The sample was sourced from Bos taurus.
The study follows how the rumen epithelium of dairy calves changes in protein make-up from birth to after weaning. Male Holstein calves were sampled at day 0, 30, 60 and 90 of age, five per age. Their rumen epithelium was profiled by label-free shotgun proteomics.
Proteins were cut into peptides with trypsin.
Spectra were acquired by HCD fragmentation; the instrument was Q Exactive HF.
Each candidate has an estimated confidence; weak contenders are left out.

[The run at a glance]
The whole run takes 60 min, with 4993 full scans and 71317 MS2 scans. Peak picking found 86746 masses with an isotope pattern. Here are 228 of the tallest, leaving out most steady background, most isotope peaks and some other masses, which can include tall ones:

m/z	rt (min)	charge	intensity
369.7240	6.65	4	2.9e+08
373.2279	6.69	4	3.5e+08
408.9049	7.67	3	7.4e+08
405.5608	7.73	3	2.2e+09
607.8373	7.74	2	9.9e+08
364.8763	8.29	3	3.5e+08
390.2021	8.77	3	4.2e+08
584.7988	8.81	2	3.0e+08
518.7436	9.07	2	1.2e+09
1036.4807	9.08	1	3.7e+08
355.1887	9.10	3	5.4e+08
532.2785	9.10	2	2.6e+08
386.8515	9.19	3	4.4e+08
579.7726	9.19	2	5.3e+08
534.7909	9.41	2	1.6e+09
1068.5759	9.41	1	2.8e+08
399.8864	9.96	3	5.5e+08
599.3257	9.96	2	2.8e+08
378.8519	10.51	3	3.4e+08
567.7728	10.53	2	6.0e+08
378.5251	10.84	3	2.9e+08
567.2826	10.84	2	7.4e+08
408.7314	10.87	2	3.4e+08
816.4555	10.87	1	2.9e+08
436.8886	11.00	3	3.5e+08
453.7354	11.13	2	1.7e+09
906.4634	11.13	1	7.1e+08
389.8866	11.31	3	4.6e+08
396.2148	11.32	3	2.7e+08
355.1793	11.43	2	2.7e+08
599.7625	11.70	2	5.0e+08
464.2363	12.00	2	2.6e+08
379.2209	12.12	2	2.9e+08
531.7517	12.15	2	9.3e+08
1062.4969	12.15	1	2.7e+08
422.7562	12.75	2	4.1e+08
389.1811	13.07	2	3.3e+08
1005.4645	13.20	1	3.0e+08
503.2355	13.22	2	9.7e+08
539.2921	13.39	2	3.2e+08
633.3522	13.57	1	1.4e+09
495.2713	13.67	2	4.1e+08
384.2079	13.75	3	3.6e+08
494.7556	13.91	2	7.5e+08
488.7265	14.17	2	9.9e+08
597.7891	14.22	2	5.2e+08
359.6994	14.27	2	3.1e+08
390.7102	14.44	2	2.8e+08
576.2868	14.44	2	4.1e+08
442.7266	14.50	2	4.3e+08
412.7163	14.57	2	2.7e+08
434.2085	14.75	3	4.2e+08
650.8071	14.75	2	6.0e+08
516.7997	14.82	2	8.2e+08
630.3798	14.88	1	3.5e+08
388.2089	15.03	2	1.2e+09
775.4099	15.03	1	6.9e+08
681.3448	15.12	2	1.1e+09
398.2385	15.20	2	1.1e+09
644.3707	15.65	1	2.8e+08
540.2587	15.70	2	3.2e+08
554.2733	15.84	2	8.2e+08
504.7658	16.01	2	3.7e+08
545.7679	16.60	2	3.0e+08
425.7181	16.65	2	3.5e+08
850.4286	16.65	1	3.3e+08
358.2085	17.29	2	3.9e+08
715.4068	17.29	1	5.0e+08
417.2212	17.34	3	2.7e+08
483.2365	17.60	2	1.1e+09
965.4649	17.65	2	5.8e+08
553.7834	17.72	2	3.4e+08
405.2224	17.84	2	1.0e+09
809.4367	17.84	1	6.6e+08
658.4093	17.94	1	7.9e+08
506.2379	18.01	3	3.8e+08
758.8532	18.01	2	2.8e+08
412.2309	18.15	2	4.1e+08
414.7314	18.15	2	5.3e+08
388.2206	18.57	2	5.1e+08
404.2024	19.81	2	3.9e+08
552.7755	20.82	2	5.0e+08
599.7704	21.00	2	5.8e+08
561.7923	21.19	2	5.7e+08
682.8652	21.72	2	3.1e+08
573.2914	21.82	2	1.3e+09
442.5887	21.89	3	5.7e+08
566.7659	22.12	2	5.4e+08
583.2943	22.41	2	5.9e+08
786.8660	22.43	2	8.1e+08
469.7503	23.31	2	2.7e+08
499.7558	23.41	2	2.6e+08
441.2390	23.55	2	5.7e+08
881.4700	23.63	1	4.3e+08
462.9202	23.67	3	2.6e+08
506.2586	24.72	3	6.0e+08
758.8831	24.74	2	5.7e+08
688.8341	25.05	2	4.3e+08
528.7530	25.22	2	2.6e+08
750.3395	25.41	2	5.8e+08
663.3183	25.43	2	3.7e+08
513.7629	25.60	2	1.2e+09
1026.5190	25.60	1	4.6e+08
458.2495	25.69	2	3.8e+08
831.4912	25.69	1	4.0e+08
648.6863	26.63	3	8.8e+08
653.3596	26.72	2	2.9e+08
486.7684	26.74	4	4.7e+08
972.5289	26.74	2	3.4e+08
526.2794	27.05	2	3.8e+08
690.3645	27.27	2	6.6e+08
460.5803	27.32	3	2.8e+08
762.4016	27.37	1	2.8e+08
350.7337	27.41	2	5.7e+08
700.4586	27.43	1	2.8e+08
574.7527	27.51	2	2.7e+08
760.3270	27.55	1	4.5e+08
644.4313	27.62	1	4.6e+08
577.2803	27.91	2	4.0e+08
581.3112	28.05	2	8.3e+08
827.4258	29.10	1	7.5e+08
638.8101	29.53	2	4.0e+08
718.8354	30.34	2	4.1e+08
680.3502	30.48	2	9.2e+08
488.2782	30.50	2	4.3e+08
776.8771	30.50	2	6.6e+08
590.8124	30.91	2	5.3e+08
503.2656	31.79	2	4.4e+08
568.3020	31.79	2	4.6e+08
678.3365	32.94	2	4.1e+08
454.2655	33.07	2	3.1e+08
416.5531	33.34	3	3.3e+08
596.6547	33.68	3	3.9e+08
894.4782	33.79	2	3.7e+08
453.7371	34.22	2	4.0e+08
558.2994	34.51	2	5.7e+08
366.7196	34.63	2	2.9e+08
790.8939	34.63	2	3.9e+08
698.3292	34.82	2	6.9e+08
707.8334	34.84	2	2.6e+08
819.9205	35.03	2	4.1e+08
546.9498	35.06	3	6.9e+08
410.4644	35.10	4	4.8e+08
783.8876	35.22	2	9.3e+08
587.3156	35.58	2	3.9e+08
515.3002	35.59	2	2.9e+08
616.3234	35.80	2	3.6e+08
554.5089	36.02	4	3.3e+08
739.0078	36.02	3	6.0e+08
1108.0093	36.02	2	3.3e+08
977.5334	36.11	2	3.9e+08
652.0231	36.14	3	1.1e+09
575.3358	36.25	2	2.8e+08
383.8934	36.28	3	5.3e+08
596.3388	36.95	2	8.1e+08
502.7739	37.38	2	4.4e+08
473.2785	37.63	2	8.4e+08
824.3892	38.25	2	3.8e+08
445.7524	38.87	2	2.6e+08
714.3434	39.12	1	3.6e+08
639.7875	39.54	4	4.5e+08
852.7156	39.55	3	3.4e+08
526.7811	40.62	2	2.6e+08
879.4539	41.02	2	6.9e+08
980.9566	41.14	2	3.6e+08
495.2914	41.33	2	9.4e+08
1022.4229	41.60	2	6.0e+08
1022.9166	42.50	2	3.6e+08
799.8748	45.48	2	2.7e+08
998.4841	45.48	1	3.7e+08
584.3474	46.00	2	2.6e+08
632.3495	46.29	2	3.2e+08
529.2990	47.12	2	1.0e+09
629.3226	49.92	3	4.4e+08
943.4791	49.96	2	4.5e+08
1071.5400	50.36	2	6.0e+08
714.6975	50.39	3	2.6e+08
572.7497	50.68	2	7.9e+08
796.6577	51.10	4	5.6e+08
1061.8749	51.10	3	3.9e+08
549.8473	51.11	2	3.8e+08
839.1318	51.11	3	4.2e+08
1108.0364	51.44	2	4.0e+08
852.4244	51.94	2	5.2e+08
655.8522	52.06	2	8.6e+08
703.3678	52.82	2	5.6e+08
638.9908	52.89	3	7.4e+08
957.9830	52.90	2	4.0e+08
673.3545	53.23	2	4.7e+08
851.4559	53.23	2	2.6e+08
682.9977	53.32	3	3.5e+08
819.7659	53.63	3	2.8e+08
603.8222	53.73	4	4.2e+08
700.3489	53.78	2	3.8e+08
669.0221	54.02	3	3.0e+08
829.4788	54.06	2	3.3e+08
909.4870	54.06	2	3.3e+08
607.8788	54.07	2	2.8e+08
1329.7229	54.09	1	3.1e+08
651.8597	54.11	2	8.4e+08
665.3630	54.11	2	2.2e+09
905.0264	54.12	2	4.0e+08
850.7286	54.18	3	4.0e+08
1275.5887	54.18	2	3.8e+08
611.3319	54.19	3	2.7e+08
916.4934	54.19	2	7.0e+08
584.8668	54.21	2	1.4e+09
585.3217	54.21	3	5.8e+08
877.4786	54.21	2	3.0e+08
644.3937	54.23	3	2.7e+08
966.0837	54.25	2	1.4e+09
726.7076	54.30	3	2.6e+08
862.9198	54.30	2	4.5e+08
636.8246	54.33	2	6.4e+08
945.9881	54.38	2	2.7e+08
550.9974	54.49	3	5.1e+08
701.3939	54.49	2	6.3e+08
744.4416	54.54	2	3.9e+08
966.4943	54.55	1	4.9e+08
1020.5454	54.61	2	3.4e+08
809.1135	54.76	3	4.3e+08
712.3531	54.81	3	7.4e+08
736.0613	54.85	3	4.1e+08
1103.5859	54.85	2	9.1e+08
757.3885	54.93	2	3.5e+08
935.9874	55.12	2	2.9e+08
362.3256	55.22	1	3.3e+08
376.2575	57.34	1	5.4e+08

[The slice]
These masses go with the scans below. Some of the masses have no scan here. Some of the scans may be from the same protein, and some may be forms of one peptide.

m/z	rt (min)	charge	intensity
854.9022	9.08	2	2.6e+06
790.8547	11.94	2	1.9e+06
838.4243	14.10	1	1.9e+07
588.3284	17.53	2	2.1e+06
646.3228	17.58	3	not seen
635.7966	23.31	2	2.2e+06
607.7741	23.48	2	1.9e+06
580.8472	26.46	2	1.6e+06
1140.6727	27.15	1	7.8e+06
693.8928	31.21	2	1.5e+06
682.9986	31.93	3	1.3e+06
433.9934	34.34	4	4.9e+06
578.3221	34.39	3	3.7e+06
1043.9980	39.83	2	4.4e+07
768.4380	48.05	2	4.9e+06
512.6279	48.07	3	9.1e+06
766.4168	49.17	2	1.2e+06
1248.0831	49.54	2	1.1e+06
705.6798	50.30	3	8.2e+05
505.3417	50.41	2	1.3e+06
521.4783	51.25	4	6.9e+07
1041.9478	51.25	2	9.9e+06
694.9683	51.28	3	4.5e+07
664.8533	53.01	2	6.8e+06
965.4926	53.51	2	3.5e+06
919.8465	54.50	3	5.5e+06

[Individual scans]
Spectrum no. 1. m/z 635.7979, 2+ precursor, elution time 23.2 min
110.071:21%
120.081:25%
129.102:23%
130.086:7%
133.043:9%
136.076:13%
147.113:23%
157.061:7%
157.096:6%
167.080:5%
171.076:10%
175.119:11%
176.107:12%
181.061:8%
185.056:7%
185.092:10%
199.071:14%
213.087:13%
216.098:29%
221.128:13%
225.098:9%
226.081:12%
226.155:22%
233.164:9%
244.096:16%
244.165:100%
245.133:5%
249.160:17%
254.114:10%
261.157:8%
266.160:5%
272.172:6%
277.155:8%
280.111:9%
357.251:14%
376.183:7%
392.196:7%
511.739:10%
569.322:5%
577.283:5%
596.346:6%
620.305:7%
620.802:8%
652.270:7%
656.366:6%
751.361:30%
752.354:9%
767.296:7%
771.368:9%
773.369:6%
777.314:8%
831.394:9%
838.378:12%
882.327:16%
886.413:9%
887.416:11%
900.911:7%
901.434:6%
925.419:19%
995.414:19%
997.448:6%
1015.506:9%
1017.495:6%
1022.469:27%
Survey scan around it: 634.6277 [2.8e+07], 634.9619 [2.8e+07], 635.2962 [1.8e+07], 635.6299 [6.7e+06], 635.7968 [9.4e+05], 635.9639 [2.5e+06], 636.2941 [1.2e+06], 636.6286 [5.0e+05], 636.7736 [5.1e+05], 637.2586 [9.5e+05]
Peak identities: {"175.12": "y1 +R", "751.36": "y6", "376.18": "y6^2", "838.38": "y7 +S", "925.42": "y8 +S", "1022.47": "y9 +P", "511.74": "y9^2", "777.31": "b7", "221.13": "a2", "120.08": "imm. F", "133.04": "imm. C(cam)", "136.08": "imm. Y"}
Sequence: FTPSSPC(+57.02)GVYR [0.99]
Source protein: Dual oxidase maturation factor 2 (DUOXA2, A0AAA9TX66)

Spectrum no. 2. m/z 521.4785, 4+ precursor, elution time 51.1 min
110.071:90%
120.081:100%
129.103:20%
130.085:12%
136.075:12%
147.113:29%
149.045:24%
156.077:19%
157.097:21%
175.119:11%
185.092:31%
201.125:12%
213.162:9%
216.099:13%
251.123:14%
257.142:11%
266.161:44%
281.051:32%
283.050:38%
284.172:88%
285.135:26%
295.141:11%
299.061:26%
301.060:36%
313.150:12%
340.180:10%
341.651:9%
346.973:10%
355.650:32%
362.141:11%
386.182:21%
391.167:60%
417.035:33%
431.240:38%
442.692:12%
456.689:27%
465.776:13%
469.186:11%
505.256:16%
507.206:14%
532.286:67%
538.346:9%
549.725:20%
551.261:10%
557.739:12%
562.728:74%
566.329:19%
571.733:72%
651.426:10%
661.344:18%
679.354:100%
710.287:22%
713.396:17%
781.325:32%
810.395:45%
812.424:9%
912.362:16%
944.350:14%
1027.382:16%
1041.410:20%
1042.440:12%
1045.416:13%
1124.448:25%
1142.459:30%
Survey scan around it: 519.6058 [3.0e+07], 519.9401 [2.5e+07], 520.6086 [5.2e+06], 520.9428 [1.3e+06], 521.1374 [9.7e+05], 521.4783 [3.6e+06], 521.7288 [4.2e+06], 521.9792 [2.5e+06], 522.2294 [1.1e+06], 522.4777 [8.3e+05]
Peak identities: {"147.11": "y1 +K", "284.17": "y2 +H", "431.24": "y3 +F", "532.29": "y4 +T", "679.35": "y5 +F", "340.18": "y5^2", "810.40": "y6 +M", "185.09": "b2 +PS", "313.15": "b3 +Q", "710.29": "b6 +MEH", "355.65": "b6^2", "781.33": "b7 +A", "391.17": "b7^2", "912.36": "b8 +M", "456.69": "b8^2", "1041.41": "b9 +E", "1142.46": "b10 +T", "571.73": "b10^2", "129.10": "y1-H2O", "130.09": "y1-NH3", "266.16": "y2-H2O", "661.34": "y5-H2O", "295.14": "b3-H2O", "1124.45": "b10-H2O", "562.73": "b10-H2O^2", "157.10": "a2", "216.10": "internal SQ", "285.14": "internal FH", "386.18": "internal TFH", "469.19": "internal MEHA", "110.07": "imm. H", "120.08": "imm. F"}
Sequence: PSQMEHAMETMMFTFHK [0.99]
Source protein: Protein S100-A10 (S100A10, P60902)

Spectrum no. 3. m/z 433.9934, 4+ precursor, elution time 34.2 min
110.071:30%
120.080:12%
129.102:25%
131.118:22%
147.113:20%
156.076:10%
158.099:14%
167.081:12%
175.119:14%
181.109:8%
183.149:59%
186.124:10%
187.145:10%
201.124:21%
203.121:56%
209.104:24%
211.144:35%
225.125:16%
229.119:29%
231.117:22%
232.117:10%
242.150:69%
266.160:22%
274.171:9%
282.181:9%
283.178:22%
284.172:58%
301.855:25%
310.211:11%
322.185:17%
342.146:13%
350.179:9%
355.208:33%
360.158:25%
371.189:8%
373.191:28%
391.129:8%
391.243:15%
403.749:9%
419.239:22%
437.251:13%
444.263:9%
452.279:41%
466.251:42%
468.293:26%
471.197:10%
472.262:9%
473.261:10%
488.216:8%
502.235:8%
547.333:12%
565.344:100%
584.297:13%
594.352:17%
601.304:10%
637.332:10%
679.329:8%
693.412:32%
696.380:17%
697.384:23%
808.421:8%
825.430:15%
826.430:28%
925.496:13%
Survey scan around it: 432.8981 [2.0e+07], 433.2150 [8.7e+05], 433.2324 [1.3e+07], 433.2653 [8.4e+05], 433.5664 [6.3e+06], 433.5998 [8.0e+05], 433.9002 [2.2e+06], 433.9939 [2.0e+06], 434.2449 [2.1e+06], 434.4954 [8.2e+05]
Peak identities: {"175.12": "y1 +R", "466.25": "y4 +PHG", "594.35": "y5 +K", "693.41": "y6 +V", "403.75": "y7^2 +I", "452.28": "y8^2 +P", "301.86": "y8^3", "186.12": "a2", "110.07": "imm. H"}
Sequence: NVC(+57.02)TELLPIVKPHGR [0.90]
Source protein: Carbonyl reductase (NADPH) (CBR3, Q0VC97)
Probably co-isolated: LQMVEMPLAHK, 3+, precursor 432.90. Ions: y1 147.11, b2 242.15, y2 284.17, y3 355.21, b3 373.19, y4 468.29, y5 565.34, b5 601.30, y6 696.38, y7 825.43

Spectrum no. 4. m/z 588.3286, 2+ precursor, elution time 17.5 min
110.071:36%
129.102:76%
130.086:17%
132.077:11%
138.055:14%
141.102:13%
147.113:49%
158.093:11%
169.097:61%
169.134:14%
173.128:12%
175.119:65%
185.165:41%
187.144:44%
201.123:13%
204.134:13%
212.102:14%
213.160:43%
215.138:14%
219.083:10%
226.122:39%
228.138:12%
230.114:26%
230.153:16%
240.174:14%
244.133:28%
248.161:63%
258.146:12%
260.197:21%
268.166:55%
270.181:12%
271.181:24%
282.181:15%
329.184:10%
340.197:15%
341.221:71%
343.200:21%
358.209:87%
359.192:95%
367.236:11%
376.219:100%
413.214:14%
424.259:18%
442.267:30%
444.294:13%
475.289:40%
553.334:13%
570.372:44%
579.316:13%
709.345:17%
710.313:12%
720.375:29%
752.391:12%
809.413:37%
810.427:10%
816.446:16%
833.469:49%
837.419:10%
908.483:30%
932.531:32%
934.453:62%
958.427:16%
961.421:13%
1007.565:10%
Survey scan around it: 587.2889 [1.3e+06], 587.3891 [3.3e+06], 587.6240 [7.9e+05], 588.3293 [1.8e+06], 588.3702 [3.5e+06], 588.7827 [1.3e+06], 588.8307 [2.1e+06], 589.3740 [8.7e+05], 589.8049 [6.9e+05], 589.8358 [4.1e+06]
Peak identities: {"147.11": "y1 +K", "260.20": "y2 +L", "720.38": "y6", "833.47": "y7 +L", "932.53": "y8 +V", "244.13": "b2 +DK", "343.20": "b3 +V", "129.10": "y1-H2O", "130.09": "y1-NH3", "816.45": "y7-NH3", "226.12": "b2-H2O", "579.32": "precursor-H2O^2"}
Sequence: DKVLTTEELK [0.99]
Source protein: Arginine--tRNA ligase, cytoplasmic (RARS1, A7YW98)

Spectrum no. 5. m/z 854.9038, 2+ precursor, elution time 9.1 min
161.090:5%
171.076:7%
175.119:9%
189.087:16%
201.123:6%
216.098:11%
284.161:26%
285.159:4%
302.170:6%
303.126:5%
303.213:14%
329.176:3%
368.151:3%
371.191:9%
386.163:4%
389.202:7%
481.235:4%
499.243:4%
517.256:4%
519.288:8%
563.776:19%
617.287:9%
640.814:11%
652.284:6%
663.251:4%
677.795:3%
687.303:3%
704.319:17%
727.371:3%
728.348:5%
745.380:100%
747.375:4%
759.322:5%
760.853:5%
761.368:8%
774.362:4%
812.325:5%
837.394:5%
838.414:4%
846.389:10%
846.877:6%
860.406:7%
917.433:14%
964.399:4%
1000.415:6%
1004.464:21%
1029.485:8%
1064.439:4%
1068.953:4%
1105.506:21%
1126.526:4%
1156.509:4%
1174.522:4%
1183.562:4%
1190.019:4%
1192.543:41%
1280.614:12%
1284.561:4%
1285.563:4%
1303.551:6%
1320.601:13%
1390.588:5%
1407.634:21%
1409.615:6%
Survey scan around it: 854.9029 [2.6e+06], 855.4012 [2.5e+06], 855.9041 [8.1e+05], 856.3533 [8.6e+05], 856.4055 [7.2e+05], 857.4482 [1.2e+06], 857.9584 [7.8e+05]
Peak identities: {"303.21": "y2 +RK", "519.29": "y4 +TD", "745.38": "y6 +PE", "860.41": "y7 +D", "917.43": "y8 +G", "1004.46": "y9 +S", "1105.51": "y10 +T", "1192.54": "y11 +S", "1320.60": "y12 +Q", "1407.63": "y13 +S", "704.32": "y13^2", "760.85": "y14^2 +I", "189.09": "b2 +ST", "302.17": "b3 +I", "389.20": "b4 +S", "517.26": "b5 +Q", "727.37": "y6-H2O", "728.35": "y6-NH3", "1174.52": "y11-H2O", "652.28": "y12-NH3^2", "171.08": "b2-H2O", "284.16": "b3-H2O", "371.19": "b4-H2O", "774.36": "b8-H2O", "161.09": "a2", "846.39": "precursor-NH3^2", "201.12": "internal IS", "216.10": "internal SQ"}
Sequence: STISQSTSGDPETDRK [0.99]
Source protein: Eukaryotic translation initiation factor 2A (EIF2A, A0AAA9SB04)

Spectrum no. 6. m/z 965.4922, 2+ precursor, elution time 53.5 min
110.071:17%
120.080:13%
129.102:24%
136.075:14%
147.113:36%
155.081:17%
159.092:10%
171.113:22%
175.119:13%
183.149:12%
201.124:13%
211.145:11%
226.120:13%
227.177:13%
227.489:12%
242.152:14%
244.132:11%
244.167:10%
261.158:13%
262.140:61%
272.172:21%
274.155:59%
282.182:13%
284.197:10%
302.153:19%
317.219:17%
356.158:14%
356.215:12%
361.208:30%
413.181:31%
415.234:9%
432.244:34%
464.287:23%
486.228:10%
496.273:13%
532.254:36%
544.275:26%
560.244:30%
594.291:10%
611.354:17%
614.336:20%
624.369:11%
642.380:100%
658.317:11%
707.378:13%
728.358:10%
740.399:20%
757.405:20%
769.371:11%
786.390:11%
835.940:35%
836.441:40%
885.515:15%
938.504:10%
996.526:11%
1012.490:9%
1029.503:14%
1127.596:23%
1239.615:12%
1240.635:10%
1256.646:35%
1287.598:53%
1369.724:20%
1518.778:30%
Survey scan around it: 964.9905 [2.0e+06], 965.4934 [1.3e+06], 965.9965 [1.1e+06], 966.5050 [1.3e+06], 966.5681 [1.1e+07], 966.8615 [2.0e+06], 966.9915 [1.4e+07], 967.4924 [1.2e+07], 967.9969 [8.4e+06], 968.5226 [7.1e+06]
Peak identities: nothing assigned
Sequence: none found

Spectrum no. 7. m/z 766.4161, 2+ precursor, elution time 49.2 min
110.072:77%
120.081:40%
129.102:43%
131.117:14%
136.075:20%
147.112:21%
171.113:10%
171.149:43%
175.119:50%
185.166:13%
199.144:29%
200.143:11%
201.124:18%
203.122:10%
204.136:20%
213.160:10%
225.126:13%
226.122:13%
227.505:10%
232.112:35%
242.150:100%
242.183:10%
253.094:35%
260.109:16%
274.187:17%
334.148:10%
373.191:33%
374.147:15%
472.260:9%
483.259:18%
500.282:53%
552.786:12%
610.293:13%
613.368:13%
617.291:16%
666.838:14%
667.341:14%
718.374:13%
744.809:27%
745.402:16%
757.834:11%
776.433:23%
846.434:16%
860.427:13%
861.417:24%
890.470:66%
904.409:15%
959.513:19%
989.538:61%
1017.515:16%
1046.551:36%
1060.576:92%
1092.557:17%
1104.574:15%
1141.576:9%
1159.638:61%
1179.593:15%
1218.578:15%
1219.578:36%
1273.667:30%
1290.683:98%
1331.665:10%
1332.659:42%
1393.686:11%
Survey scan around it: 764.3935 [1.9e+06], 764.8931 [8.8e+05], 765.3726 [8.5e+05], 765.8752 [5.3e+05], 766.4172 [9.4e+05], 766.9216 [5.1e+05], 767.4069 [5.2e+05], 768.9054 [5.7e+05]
Peak identities: {"175.12": "y1 +R", "274.19": "y2 +V", "500.28": "y4 +PE", "613.37": "y5 +I", "776.43": "y6 +Y", "890.47": "y7 +N", "989.54": "y8 +V", "1060.58": "y9 +A", "1159.64": "y10 +V", "1290.68": "y11 +M", "242.15": "b2 +IQ", "373.19": "b3 +M", "472.26": "b4 +V", "483.26": "y4-NH3", "1273.67": "y11-NH3", "225.13": "b2-NH3", "171.11": "internal VA", "136.08": "imm. Y"}
Sequence: IQMVAVNYIPEVR [0.99]
Source protein: Dynactin subunit 4 (DCTN4, A0A3Q1MH34)
Probably co-isolated: C(+57.02)VNLSLQSIVEDR, 2+, precursor 766.89. Ions: b3 374.15, y6 718.37, y7 846.43, y8 959.51, y9 1046.55

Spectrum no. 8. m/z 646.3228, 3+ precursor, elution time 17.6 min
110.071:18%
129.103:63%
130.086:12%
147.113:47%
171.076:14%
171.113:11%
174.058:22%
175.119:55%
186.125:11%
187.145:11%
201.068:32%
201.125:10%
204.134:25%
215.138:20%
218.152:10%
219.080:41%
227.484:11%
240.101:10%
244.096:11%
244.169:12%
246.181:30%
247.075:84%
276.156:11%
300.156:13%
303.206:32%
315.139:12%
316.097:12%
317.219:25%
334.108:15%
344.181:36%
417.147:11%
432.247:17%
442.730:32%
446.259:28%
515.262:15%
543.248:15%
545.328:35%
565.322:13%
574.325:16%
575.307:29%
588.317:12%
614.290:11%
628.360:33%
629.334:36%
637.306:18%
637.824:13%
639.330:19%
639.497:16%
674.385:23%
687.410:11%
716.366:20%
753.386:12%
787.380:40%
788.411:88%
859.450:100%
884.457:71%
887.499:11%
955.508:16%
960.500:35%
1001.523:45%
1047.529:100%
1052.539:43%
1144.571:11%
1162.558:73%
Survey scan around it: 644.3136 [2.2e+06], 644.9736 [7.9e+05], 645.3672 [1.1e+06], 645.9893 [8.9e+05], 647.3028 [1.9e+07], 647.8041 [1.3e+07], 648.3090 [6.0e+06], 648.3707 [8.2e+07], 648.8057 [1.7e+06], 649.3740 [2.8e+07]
Peak identities: {"175.12": "y1 +R", "588.32": "y5", "716.37": "y6 +Q", "884.46": "y8 +PA", "442.73": "y8^2", "955.51": "y9 +A", "1052.54": "y10 +P", "575.31": "y11^2 +P", "787.38": "b7", "201.13": "a2"}
Sequence: IDKSPDMPPAPAQQSTPR at M+1 [0.85]
Source protein: Eukaryotic translation initiation factor 2A (EIF2A, A0AAA9SB04)

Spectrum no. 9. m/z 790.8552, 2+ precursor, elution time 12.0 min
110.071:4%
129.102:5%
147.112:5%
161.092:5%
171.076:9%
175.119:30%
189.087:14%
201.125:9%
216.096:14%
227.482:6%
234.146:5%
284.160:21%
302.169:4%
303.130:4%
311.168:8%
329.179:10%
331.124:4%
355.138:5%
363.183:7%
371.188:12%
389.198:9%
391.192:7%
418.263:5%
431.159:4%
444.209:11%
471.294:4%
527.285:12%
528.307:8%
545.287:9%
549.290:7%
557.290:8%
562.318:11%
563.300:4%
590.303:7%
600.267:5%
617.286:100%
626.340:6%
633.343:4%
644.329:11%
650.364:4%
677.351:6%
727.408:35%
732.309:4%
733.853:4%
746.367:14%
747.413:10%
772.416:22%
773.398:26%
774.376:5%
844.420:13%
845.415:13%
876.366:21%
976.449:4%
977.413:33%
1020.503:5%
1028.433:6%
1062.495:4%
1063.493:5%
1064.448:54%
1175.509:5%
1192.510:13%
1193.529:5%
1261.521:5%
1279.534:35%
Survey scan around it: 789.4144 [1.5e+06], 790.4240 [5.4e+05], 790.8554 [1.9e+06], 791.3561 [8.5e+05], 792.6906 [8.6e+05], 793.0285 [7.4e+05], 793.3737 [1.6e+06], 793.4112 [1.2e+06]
Relative to scan 5, the neutral mass is about 128.10 Da lighter. The peaks in common include scan 5's b2, b3 and b4. Shifted by that mass: that scan's y2 to 175.12 (y1 here), y4 to 391.19 (y3 here), y6 to 617.29 (y5 here), y7 to 732.31 (y6 here), y9 to 876.37 (y8 here).
Peak identities: {"175.12": "y1 +R", "391.19": "y3 +TD", "617.29": "y5 +PE", "732.31": "y6 +D", "876.37": "y8 +SG", "977.41": "y9 +T", "1064.45": "y10 +S", "1192.51": "y11 +Q", "1279.53": "y12 +S", "189.09": "b2 +ST", "302.17": "b3 +I", "389.20": "b4 +S", "600.27": "y5-NH3", "1261.52": "y12-H2O", "171.08": "b2-H2O", "284.16": "b3-H2O", "371.19": "b4-H2O", "161.09": "a2", "216.10": "internal SQ", "303.13": "internal SQS", "311.17": "internal ISQ-H2O", "329.18": "internal ISQ"}
Sequence: STISQSTSGDPETDR [0.99]
Source protein: Eukaryotic translation initiation factor 2A (EIF2A, A0AAA9SB04)

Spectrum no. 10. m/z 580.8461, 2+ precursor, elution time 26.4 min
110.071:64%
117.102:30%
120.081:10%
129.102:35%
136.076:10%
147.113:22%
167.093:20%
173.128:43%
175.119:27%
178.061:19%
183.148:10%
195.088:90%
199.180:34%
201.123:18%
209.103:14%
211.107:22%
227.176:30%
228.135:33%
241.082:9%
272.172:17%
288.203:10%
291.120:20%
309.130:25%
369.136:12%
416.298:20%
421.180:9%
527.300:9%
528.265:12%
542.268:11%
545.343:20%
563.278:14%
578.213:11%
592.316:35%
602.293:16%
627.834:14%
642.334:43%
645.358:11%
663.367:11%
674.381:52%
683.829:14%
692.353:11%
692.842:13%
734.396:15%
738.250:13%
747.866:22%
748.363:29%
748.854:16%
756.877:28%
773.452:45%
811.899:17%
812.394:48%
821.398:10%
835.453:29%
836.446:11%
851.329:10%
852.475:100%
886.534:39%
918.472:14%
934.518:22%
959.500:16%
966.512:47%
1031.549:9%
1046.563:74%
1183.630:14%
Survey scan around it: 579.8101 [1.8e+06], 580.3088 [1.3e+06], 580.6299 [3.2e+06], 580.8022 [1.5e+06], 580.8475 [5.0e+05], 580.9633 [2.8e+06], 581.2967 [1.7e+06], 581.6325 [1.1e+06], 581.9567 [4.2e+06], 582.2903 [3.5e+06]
Peak identities: {"147.11": "y1 +K", "663.37": "y6", "734.40": "y7 +A", "835.45": "y8 +T", "934.52": "y9 +V", "227.18": "b2 +LL", "886.53": "b9", "129.10": "y1-H2O", "645.36": "y6-H2O", "199.18": "a2"}
Sequence: LLVTASTSLQK [0.99]
Source protein: Huntingtin-interacting protein 1-related protein (HIP1R, A0AAA9TRR7)
Probably co-isolated: VQEEAHC(+57.02)LVEELRK, 3+, precursor 580.63. Ions: b2 228.14, y3 416.30, y4 545.34, y5 674.38, y6 773.45, y8 1046.56, y9 1183.63

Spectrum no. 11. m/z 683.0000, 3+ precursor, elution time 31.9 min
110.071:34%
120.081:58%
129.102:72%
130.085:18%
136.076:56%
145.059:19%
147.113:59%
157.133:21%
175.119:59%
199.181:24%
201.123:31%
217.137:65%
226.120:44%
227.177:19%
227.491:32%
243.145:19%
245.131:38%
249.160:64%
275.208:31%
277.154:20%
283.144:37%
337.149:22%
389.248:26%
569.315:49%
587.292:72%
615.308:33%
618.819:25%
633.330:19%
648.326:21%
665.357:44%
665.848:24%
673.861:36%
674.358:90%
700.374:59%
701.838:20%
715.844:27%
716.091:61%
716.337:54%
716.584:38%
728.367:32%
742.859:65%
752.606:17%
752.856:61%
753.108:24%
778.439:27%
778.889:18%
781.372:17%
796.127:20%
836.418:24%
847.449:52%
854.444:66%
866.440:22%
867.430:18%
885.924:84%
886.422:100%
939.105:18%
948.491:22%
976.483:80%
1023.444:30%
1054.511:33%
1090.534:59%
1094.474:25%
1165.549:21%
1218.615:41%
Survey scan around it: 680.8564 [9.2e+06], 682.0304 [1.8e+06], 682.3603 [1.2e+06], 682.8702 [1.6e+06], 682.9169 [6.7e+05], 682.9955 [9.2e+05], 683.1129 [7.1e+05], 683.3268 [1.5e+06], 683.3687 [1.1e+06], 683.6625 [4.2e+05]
Peak identities: {"175.12": "y1 +R", "569.32": "y5", "854.44": "y8 +GLD", "742.86": "y14^2", "885.92": "y17^2 +GTQ", "277.15": "b2 +YL", "886.42": "b8", "1023.44": "b9 +D(+21.98)", "1094.47": "b10 +A", "249.16": "a2", "110.07": "imm. H", "136.08": "imm. Y"}
Sequence: YLGTQPEPDAVGLDSGHIR with a sodium ion in place of a proton (+21.982 Da) (unlocalised) [0.40]
Source protein: Thiosulfate sulfurtransferase (TST, P00586), if the peptide is right

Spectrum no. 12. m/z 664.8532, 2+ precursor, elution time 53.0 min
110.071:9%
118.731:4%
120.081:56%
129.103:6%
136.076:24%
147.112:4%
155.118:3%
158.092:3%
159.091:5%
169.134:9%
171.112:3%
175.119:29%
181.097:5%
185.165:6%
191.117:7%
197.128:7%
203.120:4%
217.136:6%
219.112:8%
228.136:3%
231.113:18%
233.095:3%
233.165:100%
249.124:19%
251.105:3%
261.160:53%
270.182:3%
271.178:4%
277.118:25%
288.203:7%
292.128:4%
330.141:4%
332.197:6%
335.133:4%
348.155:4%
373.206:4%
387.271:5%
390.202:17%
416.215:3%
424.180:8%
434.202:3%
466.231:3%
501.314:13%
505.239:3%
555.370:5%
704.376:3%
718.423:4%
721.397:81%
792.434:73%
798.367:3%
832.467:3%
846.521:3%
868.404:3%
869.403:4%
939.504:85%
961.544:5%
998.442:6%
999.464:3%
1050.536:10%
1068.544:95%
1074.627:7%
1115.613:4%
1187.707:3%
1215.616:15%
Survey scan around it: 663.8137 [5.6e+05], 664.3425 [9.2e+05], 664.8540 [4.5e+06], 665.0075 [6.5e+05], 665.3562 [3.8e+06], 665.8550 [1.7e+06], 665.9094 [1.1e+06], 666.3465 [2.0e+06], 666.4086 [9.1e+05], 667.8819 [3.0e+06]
Peak identities: {"175.12": "y1 +R", "288.20": "y2 +L", "387.27": "y3 +V", "501.31": "y4 +N", "721.40": "y6 +GY", "792.43": "y7 +A", "939.50": "y8 +F", "1068.54": "y9 +E", "1215.62": "y10 +F", "261.16": "b2 +LF", "390.20": "b3 +E", "158.09": "y1-NH3", "271.18": "y2-NH3", "704.38": "y6-NH3", "1050.54": "y9-H2O", "233.17": "a2", "191.12": "internal FA-CO", "219.11": "internal FA", "249.12": "internal FE-CO", "277.12": "internal FE", "292.13": "internal AGY", "335.13": "internal GYN", "348.16": "internal EFA", "434.20": "internal GYNV", "120.08": "imm. F", "136.08": "imm. Y"}
Sequence: LFEFAGYNVLR [0.99]
Source protein: Arginine--tRNA ligase, cytoplasmic (RARS1, A7YW98)

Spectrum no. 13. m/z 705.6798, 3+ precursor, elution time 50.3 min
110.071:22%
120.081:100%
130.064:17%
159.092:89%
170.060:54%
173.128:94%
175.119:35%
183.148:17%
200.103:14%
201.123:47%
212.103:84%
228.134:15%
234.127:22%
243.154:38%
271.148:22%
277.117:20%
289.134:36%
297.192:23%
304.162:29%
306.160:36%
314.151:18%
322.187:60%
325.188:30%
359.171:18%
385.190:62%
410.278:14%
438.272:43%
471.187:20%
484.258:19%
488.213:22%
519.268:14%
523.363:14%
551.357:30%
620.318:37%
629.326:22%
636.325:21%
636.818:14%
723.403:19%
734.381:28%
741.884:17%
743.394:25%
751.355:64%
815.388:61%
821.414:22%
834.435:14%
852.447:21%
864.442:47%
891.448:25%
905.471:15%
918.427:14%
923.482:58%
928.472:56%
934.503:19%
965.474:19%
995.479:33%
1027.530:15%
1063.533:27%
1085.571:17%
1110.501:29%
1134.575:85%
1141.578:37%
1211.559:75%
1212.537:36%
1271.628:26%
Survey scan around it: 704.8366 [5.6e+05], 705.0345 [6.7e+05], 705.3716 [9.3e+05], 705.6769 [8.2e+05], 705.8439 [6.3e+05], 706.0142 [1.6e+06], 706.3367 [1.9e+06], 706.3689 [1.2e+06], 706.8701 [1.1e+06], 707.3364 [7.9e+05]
Peak identities: {"175.12": "y1 +R", "322.19": "y2 +F", "734.38": "y6", "821.41": "y7 +S", "934.50": "y8 +L", "1063.53": "y9 +E", "1134.58": "y10 +A", "1271.63": "y11 +H", "636.33": "y11^2", "891.45": "y16^2", "306.16": "a2", "110.07": "imm. H", "120.08": "imm. F", "159.09": "imm. W"}
Sequence: WFN(+0.98)GQPIHAELSPVTDFR [0.80]; or WFNGQ(+0.98)PIHAELSPVTDFR [0.10]
Same sequence; the site is what is uncertain.
Source protein: Splicing factor U2AF 35 kDa subunit (U2AF1, A1A4K8)

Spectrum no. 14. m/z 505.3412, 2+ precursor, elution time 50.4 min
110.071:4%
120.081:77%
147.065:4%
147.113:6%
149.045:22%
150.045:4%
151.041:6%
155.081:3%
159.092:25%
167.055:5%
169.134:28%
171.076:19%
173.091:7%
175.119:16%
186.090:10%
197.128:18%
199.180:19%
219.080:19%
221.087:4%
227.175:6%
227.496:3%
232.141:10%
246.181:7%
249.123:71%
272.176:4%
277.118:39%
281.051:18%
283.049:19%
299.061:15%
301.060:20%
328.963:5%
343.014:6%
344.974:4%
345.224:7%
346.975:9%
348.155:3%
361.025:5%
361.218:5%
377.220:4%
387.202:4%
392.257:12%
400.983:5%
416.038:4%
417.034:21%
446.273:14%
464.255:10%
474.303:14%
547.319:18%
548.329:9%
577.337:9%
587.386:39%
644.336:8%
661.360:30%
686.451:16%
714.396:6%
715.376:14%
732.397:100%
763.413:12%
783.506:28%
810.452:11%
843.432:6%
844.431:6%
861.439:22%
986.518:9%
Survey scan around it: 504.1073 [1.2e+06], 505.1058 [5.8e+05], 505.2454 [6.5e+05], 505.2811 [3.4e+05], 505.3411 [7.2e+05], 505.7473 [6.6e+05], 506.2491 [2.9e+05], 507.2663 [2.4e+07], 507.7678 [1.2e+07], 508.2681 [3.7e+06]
Peak identities: {"175.12": "y1 +R", "361.22": "y3 +SV", "474.30": "y4 +L", "587.39": "y5 +I", "686.45": "y6 +V", "783.51": "y7 +P", "392.26": "y7^2", "227.18": "b2 +LL", "199.18": "a2"}
Sequence: LLPVILSVR [0.99]
Source protein: Nectin cell adhesion molecule 2 (NECTIN2, A0A3Q1MRJ9)
Probably co-isolated: DMWLSMVK, 2+, precursor 505.25. Ions: y1 147.11, y2 246.18, y3 377.22, y4 464.26, y5 577.34, y6 763.41

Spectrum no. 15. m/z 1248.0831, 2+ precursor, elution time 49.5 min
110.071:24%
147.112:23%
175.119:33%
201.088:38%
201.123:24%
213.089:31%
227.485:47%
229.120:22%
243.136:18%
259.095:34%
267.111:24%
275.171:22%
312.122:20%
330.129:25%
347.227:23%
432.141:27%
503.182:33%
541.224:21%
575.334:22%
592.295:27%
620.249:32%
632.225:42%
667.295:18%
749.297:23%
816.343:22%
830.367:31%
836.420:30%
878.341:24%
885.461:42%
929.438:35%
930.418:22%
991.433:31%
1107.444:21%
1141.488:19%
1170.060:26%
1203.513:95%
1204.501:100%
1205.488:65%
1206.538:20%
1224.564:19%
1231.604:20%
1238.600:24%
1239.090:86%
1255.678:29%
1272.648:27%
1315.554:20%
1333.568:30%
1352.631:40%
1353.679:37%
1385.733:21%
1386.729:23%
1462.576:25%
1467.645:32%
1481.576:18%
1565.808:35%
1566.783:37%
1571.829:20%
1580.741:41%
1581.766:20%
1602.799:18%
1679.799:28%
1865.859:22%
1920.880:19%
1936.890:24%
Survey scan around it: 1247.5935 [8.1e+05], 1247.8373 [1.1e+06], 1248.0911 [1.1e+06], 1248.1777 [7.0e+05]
Peak identities: {"175.12": "y1 +R", "885.46": "y7", "1272.65": "y10 +C(+57.02)VK", "1385.73": "y11 +L", "1571.83": "y13 +SV", "432.14": "b3 +(+42.01)-MEE", "503.18": "b4 +A", "632.23": "b5 +E", "1205.49": "b10-H2O", "1239.09": "precursor-H2O^2", "330.13": "internal EEA", "110.07": "imm. H", "1386.73": "y11 isotope"}
Sequence: (+42.01)-MEEAEYESVLC(+57.02)VKPDVHVYR [0.90]
Source protein: Adaptin ear-binding coat-associated protein 2 (NECAP2, Q5E9Q4)

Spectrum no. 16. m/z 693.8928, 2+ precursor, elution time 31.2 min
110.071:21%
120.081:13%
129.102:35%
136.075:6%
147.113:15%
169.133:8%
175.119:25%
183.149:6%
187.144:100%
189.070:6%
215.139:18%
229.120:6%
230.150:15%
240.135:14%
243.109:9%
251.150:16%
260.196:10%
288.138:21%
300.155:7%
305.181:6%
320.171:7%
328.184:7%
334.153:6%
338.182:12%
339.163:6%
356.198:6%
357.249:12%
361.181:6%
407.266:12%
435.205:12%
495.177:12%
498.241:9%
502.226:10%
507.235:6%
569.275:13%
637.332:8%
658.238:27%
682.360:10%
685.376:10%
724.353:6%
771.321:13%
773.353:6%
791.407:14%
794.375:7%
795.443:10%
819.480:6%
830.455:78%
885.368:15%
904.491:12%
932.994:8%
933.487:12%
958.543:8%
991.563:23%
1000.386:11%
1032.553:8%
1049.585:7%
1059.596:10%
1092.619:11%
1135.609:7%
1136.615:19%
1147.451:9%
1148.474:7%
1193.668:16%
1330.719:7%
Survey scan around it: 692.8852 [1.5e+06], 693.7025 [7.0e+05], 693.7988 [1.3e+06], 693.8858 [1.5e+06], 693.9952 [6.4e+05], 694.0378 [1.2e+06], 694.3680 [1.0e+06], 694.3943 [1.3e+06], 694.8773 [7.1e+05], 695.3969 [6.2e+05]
Peak identities: {"175.12": "y1 +R", "507.24": "y4 +ATC(+57.02)", "830.46": "y7 +PLI", "958.54": "y8 +K", "1059.60": "y9 +T", "328.18": "b3 +VDL", "685.38": "precursor-NH3^2"}
Sequence: VDLTKPLIATC(+57.02)R [0.90]
Source protein: Thiosulfate sulfurtransferase (TST, P00586)

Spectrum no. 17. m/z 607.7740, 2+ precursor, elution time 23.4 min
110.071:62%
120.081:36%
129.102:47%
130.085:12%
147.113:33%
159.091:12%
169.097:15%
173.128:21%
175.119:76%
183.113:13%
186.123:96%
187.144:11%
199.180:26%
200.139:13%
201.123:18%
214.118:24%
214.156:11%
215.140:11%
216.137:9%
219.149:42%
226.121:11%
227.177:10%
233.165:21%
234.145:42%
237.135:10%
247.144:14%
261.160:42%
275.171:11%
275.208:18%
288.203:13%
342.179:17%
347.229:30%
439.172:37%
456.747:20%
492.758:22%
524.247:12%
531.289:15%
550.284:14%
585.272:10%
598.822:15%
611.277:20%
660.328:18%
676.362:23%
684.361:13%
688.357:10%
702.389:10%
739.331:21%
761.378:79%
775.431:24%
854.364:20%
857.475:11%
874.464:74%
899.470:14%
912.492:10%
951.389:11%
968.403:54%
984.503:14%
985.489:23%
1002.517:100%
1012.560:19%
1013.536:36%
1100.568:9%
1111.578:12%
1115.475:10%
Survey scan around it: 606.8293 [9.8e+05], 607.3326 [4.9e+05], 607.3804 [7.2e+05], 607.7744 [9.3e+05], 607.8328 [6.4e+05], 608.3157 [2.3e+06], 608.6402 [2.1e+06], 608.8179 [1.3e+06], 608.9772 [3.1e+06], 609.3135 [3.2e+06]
Peak identities: {"175.12": "y1 +R", "524.25": "y4 +FSD", "611.28": "y5 +S", "739.33": "y6 +Q", "854.36": "y7 +D", "968.40": "y8 +N", "1115.48": "y9 +F", "247.14": "b2 +VF", "219.15": "a2", "120.08": "imm. F"}
Sequence: VFNDQSFSDR [0.99]
Source protein: ubiquitinyl hydrolase 1 (OTUB2, A0AAA9TLW8)

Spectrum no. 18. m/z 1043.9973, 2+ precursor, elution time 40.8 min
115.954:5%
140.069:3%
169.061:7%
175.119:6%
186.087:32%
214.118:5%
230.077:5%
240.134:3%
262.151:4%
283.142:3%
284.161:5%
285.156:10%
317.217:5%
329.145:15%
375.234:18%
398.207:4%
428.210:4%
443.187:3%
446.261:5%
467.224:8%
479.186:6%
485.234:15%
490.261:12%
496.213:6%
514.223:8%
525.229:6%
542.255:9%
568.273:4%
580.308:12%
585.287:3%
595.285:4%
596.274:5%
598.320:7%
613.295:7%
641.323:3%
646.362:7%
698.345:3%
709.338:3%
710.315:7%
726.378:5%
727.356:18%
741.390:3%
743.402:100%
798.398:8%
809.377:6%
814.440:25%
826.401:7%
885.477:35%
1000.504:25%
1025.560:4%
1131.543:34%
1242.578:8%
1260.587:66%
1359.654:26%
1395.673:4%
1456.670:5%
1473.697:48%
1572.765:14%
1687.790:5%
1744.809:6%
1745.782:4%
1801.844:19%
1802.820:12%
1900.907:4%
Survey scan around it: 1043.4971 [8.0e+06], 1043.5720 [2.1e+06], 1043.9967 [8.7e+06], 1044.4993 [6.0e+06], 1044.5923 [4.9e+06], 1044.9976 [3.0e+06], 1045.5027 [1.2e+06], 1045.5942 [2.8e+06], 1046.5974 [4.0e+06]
Peak identities: nothing assigned
Sequence: none found

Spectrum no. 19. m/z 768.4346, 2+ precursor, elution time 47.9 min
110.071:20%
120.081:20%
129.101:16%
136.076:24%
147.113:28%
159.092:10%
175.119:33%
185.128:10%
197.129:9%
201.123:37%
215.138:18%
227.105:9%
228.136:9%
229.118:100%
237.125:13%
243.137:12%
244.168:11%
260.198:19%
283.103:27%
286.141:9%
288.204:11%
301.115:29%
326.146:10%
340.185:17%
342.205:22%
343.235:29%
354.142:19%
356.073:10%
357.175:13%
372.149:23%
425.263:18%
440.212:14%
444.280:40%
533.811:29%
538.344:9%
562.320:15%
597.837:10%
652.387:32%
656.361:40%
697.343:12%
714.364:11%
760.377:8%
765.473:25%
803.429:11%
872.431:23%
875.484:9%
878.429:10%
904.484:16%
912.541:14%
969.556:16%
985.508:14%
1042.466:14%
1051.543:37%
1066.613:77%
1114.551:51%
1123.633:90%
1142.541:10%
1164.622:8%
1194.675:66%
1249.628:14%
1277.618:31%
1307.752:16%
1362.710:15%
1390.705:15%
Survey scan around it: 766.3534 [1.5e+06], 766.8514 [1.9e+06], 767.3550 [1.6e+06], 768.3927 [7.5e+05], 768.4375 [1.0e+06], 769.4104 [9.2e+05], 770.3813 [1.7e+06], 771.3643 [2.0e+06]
Peak identities: {"175.12": "y1 +R", "288.20": "y2 +L", "425.26": "y3 +H", "538.34": "y4 +I", "652.39": "y5 +N", "765.47": "y6 +I", "912.54": "y7 +F", "969.56": "y8 +G", "1066.61": "y9 +P", "533.81": "y9^2", "1123.63": "y10 +G", "562.32": "y10^2", "1194.68": "y11 +A", "597.84": "y11^2", "1307.75": "y12 +I", "229.12": "b2 +VE", "342.21": "b3 +I", "201.12": "a2", "185.13": "internal IA", "228.14": "internal IN", "110.07": "imm. H", "120.08": "imm. F"}
Sequence: VEIAGPGFINIHLR [0.99]
Source protein: Arginine--tRNA ligase, cytoplasmic (RARS1, A7YW98)

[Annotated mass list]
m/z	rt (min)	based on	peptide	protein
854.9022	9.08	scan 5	STISQSTSGDPETDRK	EIF2A
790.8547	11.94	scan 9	STISQSTSGDPETDR	EIF2A
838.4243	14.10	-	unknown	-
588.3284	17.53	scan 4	DKVLTTEELK	RARS1
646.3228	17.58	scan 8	IDKSPDMPPAPAQQSTPR at M+1	EIF2A
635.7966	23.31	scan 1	FTPSSPC(+57.02)GVYR	DUOXA2
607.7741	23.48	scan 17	VFNDQSFSDR	OTUB2
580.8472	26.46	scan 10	LLVTASTSLQK	HIP1R
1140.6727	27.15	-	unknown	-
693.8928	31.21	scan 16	VDLTKPLIATC(+57.02)R	TST
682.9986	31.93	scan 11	YLGTQPEPDAVGLDSGHIR plus a sodium ion in place of a proton (+21.982 Da), site not determined (only a guess)	TST, if the peptide is right
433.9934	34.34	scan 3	NVC(+57.02)TELLPIVKPHGR	CBR3
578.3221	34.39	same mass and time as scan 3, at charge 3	NVC(+57.02)TELLPIVKPHGR	CBR3
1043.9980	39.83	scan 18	unknown	-
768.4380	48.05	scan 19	VEIAGPGFINIHLR	RARS1
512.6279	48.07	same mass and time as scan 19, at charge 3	VEIAGPGFINIHLR	RARS1
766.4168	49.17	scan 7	IQMVAVNYIPEVR	DCTN4
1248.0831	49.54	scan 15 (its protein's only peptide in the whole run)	(+42.01)-MEEAEYESVLC(+57.02)VKPDVHVYR	NECAP2 (rests on one peptide)
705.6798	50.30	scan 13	WFN(+0.98)GQPIHAELSPVTDFR (site uncertain)	U2AF1
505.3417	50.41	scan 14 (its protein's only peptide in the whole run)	LLPVILSVR	NECTIN2 (rests on one peptide)
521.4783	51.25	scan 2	PSQMEHAMETMMFTFHK	S100A10
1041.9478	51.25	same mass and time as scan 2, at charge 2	PSQMEHAMETMMFTFHK	S100A10
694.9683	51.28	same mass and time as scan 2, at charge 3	PSQMEHAMETMMFTFHK	S100A10
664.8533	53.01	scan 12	LFEFAGYNVLR	RARS1
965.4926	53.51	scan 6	unknown	-
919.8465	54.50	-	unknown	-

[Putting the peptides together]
- Scans 4, 12 and 19: 3 peptides of Arginine--tRNA ligase, cytoplasmic (RARS1, A7YW98). These scans cover residues 154-167, 224-234 and 483-492 of its 660 residues.
- Scans 5, 8 and 9: 3 peptides of Eukaryotic translation initiation factor 2A (EIF2A, A0AAA9SB04). These scans cover residues 503-536 of its 613 residues.